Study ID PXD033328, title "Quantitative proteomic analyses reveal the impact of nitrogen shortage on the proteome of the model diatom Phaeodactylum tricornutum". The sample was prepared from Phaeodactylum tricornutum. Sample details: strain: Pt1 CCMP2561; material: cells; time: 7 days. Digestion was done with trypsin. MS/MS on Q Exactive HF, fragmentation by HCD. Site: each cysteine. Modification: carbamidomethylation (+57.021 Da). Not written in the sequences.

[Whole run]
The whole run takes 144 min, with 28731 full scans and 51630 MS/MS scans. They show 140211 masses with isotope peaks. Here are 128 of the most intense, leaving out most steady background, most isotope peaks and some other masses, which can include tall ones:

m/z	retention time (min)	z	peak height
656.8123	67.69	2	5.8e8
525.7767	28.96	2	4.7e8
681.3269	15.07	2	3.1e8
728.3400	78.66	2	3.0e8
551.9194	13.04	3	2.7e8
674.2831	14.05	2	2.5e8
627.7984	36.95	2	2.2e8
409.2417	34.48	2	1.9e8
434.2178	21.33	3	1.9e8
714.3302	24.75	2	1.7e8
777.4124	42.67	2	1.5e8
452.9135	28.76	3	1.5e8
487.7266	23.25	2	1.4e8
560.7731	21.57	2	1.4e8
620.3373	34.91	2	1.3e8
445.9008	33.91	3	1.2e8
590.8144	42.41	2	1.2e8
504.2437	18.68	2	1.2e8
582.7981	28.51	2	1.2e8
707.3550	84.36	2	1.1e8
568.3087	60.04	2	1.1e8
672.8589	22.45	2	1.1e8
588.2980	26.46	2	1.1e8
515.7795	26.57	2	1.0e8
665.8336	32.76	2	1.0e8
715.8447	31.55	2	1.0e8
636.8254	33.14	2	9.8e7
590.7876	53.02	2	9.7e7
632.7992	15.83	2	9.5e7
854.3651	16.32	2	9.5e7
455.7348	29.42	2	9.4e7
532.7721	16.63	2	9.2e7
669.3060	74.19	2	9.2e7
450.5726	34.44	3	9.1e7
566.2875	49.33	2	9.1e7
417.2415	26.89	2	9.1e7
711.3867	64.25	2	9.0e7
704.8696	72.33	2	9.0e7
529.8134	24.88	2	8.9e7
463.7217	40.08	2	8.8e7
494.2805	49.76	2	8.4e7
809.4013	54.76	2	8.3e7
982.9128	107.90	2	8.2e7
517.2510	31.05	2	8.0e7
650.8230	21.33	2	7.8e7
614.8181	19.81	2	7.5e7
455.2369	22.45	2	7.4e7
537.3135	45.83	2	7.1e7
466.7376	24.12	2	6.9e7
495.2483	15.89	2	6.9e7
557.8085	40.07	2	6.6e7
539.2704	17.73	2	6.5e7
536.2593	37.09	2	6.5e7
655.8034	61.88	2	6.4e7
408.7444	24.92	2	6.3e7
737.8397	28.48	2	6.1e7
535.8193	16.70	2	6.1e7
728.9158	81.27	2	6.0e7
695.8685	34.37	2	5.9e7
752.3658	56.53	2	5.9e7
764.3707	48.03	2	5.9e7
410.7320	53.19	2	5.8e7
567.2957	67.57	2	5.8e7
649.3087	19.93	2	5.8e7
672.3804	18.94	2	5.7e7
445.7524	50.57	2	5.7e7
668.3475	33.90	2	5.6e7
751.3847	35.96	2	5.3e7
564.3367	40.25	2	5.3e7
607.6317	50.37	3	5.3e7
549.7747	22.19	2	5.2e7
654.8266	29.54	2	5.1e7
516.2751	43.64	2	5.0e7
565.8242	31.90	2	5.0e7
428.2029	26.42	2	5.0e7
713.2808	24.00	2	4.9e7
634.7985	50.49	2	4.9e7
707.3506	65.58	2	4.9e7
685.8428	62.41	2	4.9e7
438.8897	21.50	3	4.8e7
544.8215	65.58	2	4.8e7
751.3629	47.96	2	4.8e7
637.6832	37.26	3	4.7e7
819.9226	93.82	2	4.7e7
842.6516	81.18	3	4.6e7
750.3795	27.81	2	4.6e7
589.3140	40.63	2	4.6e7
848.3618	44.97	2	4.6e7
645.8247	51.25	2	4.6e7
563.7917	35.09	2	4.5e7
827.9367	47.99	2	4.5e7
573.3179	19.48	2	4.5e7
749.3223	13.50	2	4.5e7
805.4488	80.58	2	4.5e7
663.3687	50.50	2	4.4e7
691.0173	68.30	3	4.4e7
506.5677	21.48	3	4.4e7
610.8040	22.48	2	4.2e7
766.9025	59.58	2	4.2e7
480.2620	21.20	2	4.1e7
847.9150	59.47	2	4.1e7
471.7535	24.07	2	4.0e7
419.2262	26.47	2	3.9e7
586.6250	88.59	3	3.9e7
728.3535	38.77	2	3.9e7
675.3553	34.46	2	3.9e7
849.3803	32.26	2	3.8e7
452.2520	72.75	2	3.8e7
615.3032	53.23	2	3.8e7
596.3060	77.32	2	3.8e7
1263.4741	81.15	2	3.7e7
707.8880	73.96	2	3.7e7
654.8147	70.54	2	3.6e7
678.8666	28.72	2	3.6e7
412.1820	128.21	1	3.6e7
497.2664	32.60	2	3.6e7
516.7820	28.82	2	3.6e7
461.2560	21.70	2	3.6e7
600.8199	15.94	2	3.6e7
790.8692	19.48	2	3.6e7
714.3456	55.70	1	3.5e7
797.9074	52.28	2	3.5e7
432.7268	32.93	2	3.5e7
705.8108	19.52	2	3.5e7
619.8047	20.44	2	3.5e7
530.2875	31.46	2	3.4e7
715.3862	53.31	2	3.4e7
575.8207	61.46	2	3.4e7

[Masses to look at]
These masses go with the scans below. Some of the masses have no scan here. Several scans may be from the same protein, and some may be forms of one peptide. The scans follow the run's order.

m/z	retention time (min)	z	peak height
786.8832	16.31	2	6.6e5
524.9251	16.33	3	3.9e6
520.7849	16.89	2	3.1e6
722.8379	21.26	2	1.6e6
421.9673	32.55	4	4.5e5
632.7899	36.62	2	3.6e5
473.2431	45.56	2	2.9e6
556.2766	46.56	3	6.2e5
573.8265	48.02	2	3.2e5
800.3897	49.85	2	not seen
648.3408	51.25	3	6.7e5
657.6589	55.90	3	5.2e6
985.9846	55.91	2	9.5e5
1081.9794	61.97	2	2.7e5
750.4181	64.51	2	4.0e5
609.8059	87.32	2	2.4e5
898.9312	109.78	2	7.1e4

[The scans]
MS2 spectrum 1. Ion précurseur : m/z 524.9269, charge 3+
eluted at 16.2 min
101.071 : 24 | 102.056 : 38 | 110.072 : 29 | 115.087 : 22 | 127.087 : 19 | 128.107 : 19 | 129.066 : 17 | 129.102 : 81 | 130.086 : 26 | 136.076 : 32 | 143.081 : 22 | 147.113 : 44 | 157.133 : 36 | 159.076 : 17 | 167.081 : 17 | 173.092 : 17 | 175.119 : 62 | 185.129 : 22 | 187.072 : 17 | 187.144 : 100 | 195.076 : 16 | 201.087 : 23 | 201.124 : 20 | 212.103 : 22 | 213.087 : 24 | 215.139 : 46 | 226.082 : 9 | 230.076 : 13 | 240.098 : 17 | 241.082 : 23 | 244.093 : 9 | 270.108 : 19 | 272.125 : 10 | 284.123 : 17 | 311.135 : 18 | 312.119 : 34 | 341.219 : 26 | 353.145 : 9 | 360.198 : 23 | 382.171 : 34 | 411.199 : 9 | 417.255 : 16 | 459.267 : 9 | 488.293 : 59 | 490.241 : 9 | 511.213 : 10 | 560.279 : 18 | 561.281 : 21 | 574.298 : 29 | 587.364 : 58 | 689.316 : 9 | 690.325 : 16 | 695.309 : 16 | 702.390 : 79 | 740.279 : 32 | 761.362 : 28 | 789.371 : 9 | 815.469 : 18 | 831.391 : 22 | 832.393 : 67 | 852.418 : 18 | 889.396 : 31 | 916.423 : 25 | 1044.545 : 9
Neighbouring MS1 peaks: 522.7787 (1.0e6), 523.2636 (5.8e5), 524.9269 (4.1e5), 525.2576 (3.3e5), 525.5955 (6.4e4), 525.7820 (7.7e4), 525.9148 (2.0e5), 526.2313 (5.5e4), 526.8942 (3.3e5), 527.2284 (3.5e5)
Candidate sequences: {"QEAAENDLDVANRK": "99%"}
Source protein: UDP-sulfoquinovose synthase, plastid (SQD1, B5Y493)
Assignments:
101.071 a1
102.056 imm E
129.102 y1-H2O
130.086 y1-NH3
147.113 y1
240.098 b2-H2O
241.082 b2-NH3
272.125 int. EAA
311.135 b3-H2O
312.119 b3-NH3
382.171 b4-H2O
417.255 y3
488.293 y4
511.213 b5-H2O
587.364 y5
702.390 y6
740.279 b7-H2O
815.469 y7
1044.545 y9

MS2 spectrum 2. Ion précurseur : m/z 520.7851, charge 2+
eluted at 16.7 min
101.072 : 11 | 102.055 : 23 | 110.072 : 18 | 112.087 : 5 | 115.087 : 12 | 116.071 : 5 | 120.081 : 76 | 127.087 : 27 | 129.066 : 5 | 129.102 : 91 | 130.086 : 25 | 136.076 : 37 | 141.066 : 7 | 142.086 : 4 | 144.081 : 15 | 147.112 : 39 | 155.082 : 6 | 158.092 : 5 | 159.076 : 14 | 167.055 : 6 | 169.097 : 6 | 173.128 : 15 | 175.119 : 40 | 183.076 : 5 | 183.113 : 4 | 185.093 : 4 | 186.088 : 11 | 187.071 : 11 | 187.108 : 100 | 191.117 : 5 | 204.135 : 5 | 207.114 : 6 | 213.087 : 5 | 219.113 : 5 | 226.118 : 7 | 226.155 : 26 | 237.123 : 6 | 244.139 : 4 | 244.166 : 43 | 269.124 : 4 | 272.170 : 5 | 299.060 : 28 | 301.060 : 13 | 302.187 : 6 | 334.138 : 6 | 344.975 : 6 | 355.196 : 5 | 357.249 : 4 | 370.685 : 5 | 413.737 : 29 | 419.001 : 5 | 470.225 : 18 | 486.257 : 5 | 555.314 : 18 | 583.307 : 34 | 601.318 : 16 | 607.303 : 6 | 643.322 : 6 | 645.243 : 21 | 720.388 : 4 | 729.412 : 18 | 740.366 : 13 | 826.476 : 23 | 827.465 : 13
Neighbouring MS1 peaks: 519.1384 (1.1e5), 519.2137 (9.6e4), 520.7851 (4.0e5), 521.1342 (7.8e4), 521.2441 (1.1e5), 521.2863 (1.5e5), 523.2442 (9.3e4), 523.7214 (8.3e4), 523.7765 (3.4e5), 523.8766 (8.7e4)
Candidate sequences: {"DVPKEDLPK": "95%"}
Source protein: Phosphoglycerate mutase (PGAM_4, B7GEI2)
Assignments:
102.055 imm E
129.102 y1-H2O
130.086 y1-NH3
147.112 y1
187.108 a2
226.155 y2-H2O
244.166 y2
355.196 int. PKE
357.249 y3
413.737 y7++
470.225 int. PKED
486.257 int. KEDL
583.307 y5-H2O
601.318 y5
729.412 y6

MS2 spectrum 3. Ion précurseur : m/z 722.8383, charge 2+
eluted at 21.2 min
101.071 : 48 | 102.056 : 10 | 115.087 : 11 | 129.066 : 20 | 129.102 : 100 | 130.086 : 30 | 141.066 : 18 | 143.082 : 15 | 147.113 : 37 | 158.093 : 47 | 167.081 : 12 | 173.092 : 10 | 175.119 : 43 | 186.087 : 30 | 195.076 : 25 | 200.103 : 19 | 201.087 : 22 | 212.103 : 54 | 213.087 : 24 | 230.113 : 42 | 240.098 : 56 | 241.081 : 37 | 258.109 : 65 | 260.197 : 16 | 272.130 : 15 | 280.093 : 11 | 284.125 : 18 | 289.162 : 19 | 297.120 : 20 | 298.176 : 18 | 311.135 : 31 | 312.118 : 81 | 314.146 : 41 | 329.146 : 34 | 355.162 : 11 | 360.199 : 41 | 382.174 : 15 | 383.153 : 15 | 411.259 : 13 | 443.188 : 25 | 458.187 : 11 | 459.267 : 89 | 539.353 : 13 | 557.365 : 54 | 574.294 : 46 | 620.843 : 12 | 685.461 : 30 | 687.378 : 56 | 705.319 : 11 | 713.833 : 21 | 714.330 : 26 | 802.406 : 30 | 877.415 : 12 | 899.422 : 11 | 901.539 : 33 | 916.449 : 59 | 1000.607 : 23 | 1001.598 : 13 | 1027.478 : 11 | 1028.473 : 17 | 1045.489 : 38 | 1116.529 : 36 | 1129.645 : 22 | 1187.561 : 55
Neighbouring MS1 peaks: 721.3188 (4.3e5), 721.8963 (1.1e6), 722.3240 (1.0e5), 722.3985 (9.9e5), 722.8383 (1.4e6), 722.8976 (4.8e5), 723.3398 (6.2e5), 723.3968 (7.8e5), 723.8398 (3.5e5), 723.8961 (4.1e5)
Relative to scan 1, this peptide measures about 128.10 Da lighter. Shifted by that mass: scan 1's y3 to 289.162 (y2 here), y4 to 360.199 (y3 here), y5 to 459.267 (y4 here), y6 to 574.294 (y5 here), y7 to 687.378 (y6 here).
Candidate sequences: {"QEAAENDLDVANR": "99%"}
Source protein: UDP-sulfoquinovose synthase, plastid (SQD1, B5Y493)
Assignments:
101.071 a1
102.056 imm E
115.087 int. AA-CO
143.082 int. AA
158.093 y1-NH3
173.092 int. EA-CO
175.119 y1
201.087 int. EA
230.113 a2
240.098 b2-H2O
241.081 b2-NH3
258.109 b2
289.162 y2
311.135 b3-H2O
312.118 b3-NH3
329.146 b3
360.199 y3
382.174 b4-H2O
383.153 b4-NH3
458.187 int. NDLD
459.267 y4
574.294 y5
687.378 y6
713.833 parent-H2O++
714.330 parent-NH3++
802.406 y7
899.422 y8-NH3
916.449 y8
1027.478 y9-H2O
1028.473 y9-NH3
1045.489 y9
1116.529 y10
1187.561 y11
Probable co-eluting peptide: NAQEVTDKPSLIK (2+, m/z 721.90): y1 147.113, b2 186.087, y2 260.197, b3 314.146, b4 443.188, y5 557.365, y6 685.461, y8 901.539, y9 1000.607, y10 1129.645

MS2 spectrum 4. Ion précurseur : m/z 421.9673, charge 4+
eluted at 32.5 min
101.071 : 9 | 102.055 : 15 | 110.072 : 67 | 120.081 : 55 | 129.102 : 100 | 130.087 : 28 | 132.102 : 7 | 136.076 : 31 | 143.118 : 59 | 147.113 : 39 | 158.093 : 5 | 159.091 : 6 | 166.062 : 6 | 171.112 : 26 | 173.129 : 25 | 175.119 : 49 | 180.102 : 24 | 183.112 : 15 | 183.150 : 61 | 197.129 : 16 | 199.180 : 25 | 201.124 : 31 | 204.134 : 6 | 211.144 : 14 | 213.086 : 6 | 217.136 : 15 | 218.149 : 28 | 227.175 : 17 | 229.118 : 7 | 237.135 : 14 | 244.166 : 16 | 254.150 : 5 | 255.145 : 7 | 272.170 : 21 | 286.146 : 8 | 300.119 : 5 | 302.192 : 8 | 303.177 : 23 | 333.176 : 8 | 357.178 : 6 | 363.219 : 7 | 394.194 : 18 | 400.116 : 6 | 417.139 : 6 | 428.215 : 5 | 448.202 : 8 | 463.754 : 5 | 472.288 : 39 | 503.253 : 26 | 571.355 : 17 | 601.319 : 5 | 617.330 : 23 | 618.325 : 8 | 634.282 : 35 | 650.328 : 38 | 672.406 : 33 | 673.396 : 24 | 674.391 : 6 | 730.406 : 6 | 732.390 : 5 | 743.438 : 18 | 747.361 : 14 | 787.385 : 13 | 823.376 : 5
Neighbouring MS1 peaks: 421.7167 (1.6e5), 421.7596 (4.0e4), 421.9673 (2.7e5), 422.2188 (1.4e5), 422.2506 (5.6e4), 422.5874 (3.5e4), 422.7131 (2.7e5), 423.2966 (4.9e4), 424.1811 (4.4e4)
Candidate sequences: {"QEKPDSIVHFAEQR at M+1": "85%"}
Source protein: UDP-sulfoquinovose synthase, plastid (SQD1, B5Y493)
Assignments:
101.071 a1
102.055 imm E
110.072 imm H
120.081 imm F
158.093 y1-NH3
175.119 y1
286.146 y2-NH3
300.119 int. PDS
303.177 y2
394.194 y6++
428.215 int. KPDS
503.253 y4
650.328 y5
787.385 y6

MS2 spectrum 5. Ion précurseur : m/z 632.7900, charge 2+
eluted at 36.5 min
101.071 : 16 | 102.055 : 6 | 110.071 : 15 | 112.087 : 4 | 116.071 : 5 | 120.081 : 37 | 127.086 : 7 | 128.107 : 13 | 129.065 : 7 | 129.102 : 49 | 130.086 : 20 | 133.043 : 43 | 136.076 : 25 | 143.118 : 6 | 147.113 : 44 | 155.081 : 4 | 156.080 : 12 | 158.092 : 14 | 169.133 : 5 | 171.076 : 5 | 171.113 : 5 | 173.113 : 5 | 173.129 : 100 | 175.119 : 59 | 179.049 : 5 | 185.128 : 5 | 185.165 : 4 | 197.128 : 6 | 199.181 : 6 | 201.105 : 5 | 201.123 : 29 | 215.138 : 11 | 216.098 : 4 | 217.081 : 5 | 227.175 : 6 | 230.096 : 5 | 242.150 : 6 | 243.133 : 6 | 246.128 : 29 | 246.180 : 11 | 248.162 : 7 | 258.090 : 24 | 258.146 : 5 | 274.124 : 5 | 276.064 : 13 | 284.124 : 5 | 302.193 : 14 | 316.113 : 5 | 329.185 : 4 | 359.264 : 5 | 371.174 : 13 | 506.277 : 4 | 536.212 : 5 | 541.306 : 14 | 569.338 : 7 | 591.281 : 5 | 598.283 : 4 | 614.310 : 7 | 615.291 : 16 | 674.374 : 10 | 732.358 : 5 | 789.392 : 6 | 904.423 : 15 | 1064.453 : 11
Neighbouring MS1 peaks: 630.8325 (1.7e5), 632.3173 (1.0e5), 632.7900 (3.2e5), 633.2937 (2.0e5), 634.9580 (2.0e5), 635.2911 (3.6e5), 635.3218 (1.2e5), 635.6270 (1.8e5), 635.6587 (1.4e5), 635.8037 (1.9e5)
Candidate sequences: {"SLCDDGEELVK": "99%"}
Source protein: Xanthine dehydrogenase (PHATRDRAFT_15968, B7GAV1)
Assignments:
102.055 imm E
129.102 y1-H2O
130.086 y1-NH3
133.043 imm C(cam)
147.113 y1
173.129 a2
201.123 b2
246.180 y2
316.113 int. GEE
359.264 y3
674.374 y6
789.392 y7
904.423 y8
1064.453 y9

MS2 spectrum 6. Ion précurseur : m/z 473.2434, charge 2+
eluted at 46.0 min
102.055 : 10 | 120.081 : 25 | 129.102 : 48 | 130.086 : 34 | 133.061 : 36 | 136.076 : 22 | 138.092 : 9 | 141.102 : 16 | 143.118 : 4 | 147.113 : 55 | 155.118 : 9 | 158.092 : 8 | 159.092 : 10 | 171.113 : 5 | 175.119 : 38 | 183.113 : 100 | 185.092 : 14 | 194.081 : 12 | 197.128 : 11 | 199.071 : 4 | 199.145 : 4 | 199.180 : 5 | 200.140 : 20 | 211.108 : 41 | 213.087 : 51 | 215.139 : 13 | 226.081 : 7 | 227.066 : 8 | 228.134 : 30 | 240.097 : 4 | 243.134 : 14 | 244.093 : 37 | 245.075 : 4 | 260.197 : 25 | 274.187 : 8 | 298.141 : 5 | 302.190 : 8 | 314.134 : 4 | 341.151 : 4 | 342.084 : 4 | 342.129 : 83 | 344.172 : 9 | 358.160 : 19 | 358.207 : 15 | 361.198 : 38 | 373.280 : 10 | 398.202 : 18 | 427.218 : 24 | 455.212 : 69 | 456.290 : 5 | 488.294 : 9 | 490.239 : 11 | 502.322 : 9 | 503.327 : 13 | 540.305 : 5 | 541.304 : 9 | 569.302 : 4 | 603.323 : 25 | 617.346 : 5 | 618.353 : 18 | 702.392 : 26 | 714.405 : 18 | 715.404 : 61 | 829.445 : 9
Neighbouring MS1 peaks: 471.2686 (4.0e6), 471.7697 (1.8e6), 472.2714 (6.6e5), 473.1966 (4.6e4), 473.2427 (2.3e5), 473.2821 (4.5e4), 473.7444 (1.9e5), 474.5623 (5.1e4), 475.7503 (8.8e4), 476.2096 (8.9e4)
Candidate sequences: {"DQVLEWR": "90%"}
Source protein: Phosphoglycerate mutase (PGAM_4, B7GEI2)
Assignments:
102.055 imm E
158.092 y1-NH3
159.092 imm W
175.119 y1
226.081 b2-H2O
227.066 b2-NH3
244.093 b2
344.172 y2-NH3
361.198 y2
490.239 y3
603.323 y4
702.392 y5

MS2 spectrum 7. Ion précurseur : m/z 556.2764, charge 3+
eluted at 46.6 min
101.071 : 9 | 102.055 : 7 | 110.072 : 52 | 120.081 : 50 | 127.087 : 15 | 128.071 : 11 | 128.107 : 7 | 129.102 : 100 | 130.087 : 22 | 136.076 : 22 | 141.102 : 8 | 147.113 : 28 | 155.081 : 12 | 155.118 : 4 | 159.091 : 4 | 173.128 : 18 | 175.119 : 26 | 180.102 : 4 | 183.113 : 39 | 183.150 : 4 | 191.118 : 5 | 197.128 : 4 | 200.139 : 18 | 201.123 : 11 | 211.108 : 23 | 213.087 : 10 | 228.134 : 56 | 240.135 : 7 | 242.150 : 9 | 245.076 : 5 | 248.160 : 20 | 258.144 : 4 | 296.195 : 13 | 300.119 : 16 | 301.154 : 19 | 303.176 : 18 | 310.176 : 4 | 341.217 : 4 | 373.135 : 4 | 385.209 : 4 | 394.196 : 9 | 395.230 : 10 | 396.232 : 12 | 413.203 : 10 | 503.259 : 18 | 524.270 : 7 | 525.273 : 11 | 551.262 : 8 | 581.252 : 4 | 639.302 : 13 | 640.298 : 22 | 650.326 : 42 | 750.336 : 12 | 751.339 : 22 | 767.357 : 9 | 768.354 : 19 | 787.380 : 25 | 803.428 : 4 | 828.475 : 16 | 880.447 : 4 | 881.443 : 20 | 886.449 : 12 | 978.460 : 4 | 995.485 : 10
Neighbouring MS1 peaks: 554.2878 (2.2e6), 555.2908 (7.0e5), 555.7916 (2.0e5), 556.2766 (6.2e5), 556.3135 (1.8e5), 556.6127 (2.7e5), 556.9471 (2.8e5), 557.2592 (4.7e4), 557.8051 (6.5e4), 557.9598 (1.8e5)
Candidate sequences: {"[Gln->pyro-Glu]-QEKPDSIVHFAEQR": "99%"}
Source protein: UDP-sulfoquinovose synthase, plastid (SQD1, B5Y493)
Assignments:
101.071 imm Q
102.055 imm E
110.072 imm H
120.081 imm F
175.119 y1
213.087 a2
300.119 int. PDS
303.176 y2
394.196 y6++
413.203 int. PDSI
503.259 y4
581.252 b5
650.326 y5
787.380 y6
880.447 b8
886.449 y7

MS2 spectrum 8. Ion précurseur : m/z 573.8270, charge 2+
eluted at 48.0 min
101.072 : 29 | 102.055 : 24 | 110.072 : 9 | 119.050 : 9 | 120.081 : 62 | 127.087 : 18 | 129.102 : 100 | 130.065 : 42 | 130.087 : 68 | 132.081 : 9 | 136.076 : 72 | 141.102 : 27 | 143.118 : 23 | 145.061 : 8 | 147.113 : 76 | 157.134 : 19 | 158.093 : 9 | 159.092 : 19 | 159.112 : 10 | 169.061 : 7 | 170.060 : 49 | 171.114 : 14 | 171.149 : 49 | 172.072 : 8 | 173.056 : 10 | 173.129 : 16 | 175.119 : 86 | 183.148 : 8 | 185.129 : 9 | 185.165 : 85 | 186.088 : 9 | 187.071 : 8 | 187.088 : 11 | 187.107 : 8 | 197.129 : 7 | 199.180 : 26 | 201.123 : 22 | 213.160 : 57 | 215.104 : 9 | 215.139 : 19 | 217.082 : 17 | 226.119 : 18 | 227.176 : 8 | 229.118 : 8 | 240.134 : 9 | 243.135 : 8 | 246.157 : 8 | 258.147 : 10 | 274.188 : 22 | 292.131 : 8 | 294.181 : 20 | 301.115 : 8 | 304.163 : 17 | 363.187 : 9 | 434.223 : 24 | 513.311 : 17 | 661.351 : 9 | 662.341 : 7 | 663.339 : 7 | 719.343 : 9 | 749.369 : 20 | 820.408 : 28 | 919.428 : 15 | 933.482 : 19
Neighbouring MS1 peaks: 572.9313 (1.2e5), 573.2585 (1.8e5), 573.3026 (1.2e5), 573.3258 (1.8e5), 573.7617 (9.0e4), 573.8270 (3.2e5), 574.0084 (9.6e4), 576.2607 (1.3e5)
Candidate sequences: {"LVIASLDATDK at M+1": "99%"}
Source protein: Xanthine dehydrogenase (PHATRDRAFT_15968, B7GAV1)
Assignments:
129.102 y1-H2O
130.087 y1-NH3
147.113 y1
185.165 a2
213.160 b2
363.187 y3
434.223 y4
662.341 y6
663.339 y6 M+1
749.369 y7
820.408 y8
933.482 y9

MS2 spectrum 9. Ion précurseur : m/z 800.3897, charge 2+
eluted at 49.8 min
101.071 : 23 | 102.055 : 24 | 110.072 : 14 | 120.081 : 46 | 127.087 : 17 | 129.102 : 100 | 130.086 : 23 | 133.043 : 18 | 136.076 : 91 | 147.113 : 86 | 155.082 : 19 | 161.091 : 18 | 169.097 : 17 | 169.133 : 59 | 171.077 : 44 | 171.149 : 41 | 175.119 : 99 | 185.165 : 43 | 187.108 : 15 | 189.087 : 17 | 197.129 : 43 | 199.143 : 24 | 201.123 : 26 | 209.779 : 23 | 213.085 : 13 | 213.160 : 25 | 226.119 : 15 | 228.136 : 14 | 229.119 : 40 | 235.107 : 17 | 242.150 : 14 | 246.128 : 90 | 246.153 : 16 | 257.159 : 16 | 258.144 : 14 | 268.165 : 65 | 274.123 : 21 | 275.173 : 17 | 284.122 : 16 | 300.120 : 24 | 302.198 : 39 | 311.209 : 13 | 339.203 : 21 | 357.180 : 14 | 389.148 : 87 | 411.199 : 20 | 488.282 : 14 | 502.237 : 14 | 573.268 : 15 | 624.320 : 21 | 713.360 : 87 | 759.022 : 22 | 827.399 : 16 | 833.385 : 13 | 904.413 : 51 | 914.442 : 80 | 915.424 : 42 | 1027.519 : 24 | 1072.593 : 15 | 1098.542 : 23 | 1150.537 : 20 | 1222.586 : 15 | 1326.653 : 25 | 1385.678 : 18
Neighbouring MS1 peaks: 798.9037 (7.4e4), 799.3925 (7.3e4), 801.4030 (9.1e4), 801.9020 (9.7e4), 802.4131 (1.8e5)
Candidate sequences: {"CIDLAISNPPTAGDR": "99%"}
Source protein: UDP-sulfoquinovose synthase, plastid (SQD1, B5Y493)
Assignments:
133.043 a1
175.119 y1
246.128 a2
274.123 b2
357.180 y7++
389.148 b3
502.237 b4
573.268 b5
713.360 y7
827.399 y8
914.442 y9
1027.519 y10
1098.542 y11
1326.653 y13

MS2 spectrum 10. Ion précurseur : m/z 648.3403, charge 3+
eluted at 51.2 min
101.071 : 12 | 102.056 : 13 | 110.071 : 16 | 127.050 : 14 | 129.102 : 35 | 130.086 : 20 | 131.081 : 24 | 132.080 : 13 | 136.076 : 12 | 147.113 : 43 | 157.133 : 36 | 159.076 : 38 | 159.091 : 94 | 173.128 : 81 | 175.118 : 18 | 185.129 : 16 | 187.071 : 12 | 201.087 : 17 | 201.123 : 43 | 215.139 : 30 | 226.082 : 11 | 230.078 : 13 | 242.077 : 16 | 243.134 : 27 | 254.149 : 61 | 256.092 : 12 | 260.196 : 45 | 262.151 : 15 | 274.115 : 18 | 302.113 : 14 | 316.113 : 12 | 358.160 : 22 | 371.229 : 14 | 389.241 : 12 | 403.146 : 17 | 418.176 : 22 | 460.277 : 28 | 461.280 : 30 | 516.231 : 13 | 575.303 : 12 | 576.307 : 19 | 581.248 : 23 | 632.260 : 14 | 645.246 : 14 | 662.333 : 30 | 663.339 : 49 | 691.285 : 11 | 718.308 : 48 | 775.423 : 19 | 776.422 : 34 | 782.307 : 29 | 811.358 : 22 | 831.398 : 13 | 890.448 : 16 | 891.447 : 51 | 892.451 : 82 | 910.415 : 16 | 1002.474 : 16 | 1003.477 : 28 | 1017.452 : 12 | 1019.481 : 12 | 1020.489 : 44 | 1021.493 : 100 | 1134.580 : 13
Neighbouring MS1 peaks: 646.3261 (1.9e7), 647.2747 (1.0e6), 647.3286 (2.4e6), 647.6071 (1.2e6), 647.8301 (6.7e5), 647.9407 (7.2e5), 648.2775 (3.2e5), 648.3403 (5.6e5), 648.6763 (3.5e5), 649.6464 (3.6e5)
Candidate sequences: no confident match

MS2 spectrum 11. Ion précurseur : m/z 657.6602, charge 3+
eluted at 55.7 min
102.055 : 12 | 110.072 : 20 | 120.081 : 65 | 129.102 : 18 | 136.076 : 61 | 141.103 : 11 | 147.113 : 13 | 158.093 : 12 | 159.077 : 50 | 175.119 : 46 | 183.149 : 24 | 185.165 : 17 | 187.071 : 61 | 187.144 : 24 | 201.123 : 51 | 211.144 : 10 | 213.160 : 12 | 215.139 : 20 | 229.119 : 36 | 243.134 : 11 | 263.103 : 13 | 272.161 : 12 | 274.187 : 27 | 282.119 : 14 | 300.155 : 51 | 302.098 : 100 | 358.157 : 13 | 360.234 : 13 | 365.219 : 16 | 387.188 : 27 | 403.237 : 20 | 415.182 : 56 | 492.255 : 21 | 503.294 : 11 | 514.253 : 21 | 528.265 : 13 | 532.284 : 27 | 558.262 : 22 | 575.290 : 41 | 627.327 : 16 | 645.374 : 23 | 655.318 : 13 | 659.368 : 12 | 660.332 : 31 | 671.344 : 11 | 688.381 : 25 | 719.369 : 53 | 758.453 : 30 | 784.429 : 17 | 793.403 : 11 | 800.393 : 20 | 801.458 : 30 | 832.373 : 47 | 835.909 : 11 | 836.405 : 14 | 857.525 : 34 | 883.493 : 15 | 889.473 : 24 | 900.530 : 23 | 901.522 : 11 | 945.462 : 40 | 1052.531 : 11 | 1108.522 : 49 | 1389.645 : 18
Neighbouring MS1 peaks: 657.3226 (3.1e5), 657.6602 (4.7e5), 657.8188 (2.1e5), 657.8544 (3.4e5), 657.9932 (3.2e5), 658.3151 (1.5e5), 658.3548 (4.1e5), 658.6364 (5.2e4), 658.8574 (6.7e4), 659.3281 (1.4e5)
Candidate sequences: {"DAIAPLSGHYLGDQEEVR at M+1": "99%"}
Source protein: Phosphoglycerate mutase (PGAM_4, B7GEI2)
Assignments:
102.055 imm E
110.072 imm H
136.076 imm Y
158.093 y1-NH3
159.077 a2
175.119 y1
187.071 b2
272.161 a3
274.187 y2
282.119 int. SGH
300.155 b3
492.255 int. PLSGH
655.318 int. PLSGHY
660.332 y5
800.393 y14++
832.373 y7
835.909 y15++
836.405 y15++ M+1
945.462 y8
1108.522 y9
1389.645 y12

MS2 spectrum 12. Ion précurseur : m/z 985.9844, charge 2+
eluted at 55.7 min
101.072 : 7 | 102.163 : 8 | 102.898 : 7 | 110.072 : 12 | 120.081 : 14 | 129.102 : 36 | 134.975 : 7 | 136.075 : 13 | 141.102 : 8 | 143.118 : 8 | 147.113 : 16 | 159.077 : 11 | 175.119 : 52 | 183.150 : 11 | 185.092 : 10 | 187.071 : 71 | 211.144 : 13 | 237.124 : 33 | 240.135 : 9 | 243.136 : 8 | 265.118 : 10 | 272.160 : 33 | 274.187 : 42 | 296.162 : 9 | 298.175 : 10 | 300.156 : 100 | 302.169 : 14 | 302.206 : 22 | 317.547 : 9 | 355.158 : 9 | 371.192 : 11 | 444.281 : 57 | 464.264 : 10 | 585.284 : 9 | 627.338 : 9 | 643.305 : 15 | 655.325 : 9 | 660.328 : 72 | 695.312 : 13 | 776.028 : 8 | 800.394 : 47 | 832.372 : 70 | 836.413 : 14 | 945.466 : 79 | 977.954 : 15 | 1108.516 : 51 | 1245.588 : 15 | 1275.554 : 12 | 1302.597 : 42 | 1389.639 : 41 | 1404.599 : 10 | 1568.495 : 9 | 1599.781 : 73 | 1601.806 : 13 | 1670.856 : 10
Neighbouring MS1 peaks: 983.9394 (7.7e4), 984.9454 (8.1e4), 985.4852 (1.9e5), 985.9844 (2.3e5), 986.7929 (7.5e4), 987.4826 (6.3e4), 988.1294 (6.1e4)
Candidate sequences: {"DAIAPLSGHYLGDQEEVR at M+1": "99%"}
Source protein: Phosphoglycerate mutase (PGAM_4, B7GEI2)
Assignments:
101.072 imm Q
110.072 imm H
136.075 imm Y
159.077 a2
175.119 y1
183.150 int. PL-CO
187.071 b2
211.144 int. PL
272.160 a3
274.187 y2
298.175 int. PLS
300.156 b3
371.192 b4
643.305 y5-NH3
660.328 y5
695.312 y12++
800.394 y14++
832.372 y7
945.466 y8
1108.516 y9
1245.588 y10
1302.597 y11
1389.639 y12
1599.781 y14

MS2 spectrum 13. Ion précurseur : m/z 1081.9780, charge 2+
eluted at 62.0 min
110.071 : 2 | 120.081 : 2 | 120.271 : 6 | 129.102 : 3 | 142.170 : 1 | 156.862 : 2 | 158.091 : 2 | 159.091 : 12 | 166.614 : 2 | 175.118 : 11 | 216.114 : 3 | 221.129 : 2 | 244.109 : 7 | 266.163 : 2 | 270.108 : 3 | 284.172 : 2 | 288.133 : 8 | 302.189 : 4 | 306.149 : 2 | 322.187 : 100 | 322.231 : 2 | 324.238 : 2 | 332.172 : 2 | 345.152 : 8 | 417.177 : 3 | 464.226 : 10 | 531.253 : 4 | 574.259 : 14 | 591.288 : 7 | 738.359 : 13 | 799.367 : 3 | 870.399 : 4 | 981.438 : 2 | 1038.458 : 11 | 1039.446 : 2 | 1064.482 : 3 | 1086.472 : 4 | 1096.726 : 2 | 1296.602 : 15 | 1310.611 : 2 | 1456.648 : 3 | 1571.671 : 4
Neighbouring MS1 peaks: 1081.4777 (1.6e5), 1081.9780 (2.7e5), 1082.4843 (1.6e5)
Candidate sequences: {"FTGWVDCPLSEAGEEEAHK at M+1": "90%"}
Source protein: Phosphoglycerate mutase (PGAM_4, B7GEI2)
Assignments:
110.071 imm H
120.081 imm F
129.102 y1-H2O
159.091 imm W
221.129 a2
266.163 y2-H2O
284.172 y2
288.133 b3-H2O
306.149 b3
591.288 b5
799.367 y7
870.399 y8
981.438 y9-H2O
1086.472 y10
1296.602 y12
1456.648 y13
1571.671 y14

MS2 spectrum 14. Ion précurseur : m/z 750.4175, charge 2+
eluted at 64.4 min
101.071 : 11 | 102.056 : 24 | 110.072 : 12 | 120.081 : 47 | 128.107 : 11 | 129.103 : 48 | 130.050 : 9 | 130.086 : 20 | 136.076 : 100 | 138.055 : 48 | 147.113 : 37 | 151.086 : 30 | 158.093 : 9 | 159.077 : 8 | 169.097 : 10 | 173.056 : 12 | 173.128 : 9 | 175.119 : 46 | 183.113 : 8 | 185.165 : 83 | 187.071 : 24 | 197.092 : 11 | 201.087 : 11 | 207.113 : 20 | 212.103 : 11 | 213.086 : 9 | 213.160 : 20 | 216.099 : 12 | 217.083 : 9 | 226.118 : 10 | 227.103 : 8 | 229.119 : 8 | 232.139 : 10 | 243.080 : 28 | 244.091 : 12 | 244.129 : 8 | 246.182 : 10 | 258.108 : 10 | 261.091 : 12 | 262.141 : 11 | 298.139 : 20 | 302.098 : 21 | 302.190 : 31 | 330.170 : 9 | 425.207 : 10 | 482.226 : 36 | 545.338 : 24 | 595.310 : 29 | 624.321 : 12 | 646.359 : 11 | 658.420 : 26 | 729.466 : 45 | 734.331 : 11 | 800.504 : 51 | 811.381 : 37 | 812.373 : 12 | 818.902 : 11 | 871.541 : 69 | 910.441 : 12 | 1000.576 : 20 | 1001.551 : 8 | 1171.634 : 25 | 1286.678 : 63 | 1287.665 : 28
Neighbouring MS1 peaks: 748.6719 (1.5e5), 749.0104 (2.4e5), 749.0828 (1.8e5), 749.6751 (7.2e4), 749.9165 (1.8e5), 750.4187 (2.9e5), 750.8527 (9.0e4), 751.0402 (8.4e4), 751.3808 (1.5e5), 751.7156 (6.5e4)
Candidate sequences: {"IVDGNEAAALGLVTR at M+1": "99%"}
Source protein: Enoyl-CoA hydratase/isomerase domain-containing protein (PTTT1_LOCUS49086, A0A8J9TY42)
Assignments:
102.056 imm E
158.093 y1-NH3
175.119 y1
185.165 a2
213.160 b2
482.226 b5-NH3
545.338 y5
658.420 y6
729.466 y7
800.504 y8
871.541 y9
1000.576 y10
1171.634 y12
1286.678 y13

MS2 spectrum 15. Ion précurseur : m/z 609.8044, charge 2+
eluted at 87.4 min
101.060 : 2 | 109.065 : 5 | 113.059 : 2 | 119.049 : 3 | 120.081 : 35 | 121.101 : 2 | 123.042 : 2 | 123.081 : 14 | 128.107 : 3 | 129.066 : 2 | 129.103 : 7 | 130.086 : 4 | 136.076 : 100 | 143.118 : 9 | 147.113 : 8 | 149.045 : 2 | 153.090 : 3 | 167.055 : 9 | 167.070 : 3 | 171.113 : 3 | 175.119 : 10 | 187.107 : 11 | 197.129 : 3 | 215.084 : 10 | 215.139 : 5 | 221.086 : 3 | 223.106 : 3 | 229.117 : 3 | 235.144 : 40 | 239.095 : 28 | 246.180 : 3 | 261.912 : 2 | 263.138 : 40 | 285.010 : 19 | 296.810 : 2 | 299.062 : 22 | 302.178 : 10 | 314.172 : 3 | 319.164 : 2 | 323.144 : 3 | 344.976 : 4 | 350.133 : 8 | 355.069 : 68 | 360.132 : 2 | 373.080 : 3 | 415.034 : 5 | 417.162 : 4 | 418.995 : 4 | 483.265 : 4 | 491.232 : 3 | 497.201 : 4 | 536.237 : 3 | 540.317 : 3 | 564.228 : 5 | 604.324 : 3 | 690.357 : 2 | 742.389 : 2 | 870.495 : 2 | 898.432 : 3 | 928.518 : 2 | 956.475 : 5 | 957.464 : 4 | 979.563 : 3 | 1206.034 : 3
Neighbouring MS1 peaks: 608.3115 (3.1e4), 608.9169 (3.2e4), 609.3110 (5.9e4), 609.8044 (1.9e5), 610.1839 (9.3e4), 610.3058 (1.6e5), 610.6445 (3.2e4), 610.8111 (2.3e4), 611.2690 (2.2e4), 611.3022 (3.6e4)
Candidate sequences: {"YVDVSDFFVK": "98%"}
Source protein: Xanthine dehydrogenase (PHATRDRAFT_15968, B7GAV1)
Assignments:
120.081 imm F
129.103 y1-H2O
130.086 y1-NH3
136.076 imm Y
147.113 y1
187.107 int. VS
235.144 a2
246.180 y2
263.138 b2
314.172 int. VDV
350.133 int. SDF
417.162 int. DVSD
497.201 int. SDFF
540.317 y4
742.389 y6
956.475 y8

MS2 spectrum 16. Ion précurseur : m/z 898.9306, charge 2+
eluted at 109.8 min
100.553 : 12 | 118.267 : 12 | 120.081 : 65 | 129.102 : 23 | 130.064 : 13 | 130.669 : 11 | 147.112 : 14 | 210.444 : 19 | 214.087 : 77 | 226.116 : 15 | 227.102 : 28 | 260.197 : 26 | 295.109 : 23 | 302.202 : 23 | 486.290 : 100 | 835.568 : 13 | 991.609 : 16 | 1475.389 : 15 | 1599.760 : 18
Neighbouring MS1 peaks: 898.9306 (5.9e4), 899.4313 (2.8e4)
Candidate sequences: {"FM[Oxidation]SWWEDTLVPEIK": "90%"}
Source protein: Phosphoglycerate mutase (PGAM_4, B7GEI2)
Assignments:
120.081 imm F
129.102 y1-H2O
147.112 y1
227.102 int. PE
260.197 y2
295.109 b2
486.290 y4

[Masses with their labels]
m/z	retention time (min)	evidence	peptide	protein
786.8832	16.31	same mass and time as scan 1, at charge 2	QEAAENDLDVANRK	SQD1
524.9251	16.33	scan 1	QEAAENDLDVANRK	SQD1
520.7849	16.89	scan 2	DVPKEDLPK	Phosphoglycerate mutase (B7GEI2)
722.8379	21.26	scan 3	QEAAENDLDVANR	SQD1
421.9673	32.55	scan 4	QEKPDSIVHFAEQR at M+1	SQD1
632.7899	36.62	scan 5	SLCDDGEELVK	Xanthine dehydrogenase (B7GAV1)
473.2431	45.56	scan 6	DQVLEWR	Phosphoglycerate mutase (B7GEI2)
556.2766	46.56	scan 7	[Gln->pyro-Glu]-QEKPDSIVHFAEQR	SQD1
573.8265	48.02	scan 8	LVIASLDATDK at M+1	Xanthine dehydrogenase (B7GAV1)
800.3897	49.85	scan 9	CIDLAISNPPTAGDR	SQD1
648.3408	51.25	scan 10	unassigned	-
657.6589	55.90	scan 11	DAIAPLSGHYLGDQEEVR at M+1	Phosphoglycerate mutase (B7GEI2)
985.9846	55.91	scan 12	DAIAPLSGHYLGDQEEVR at M+1	Phosphoglycerate mutase (B7GEI2)
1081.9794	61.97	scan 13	FTGWVDCPLSEAGEEEAHK at M+1	Phosphoglycerate mutase (B7GEI2)
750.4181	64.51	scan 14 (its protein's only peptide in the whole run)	IVDGNEAAALGLVTR at M+1	Enoyl-CoA hydratase/isomerase domain-containing protein (A0A8J9TY42) (rests on one peptide)
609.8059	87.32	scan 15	YVDVSDFFVK	Xanthine dehydrogenase (B7GAV1)
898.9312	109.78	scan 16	FM[Oxidation]SWWEDTLVPEIK	Phosphoglycerate mutase (B7GEI2)

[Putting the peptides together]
- Scans 1, 3, 4, 7 and 9: 4 peptides of UDP-sulfoquinovose synthase, plastid (SQD1, B5Y493). These scans cover residues 135-148, 324-338 and 374-387 of its 456 residues.
- Scans 2, 6, 11, 12, 13 and 16: 5 peptides of Phosphoglycerate mutase (PGAM_4, B7GEI2). These scans cover residues 71-89, 159-165, 191-199, 210-223 and 278-295 of its 306 residues.
- Scans 5, 8 and 15: 3 peptides of Xanthine dehydrogenase (PHATRDRAFT_15968, B7GAV1). These scans cover residues 139-149, 385-395 and 402-411 of its 1387 residues.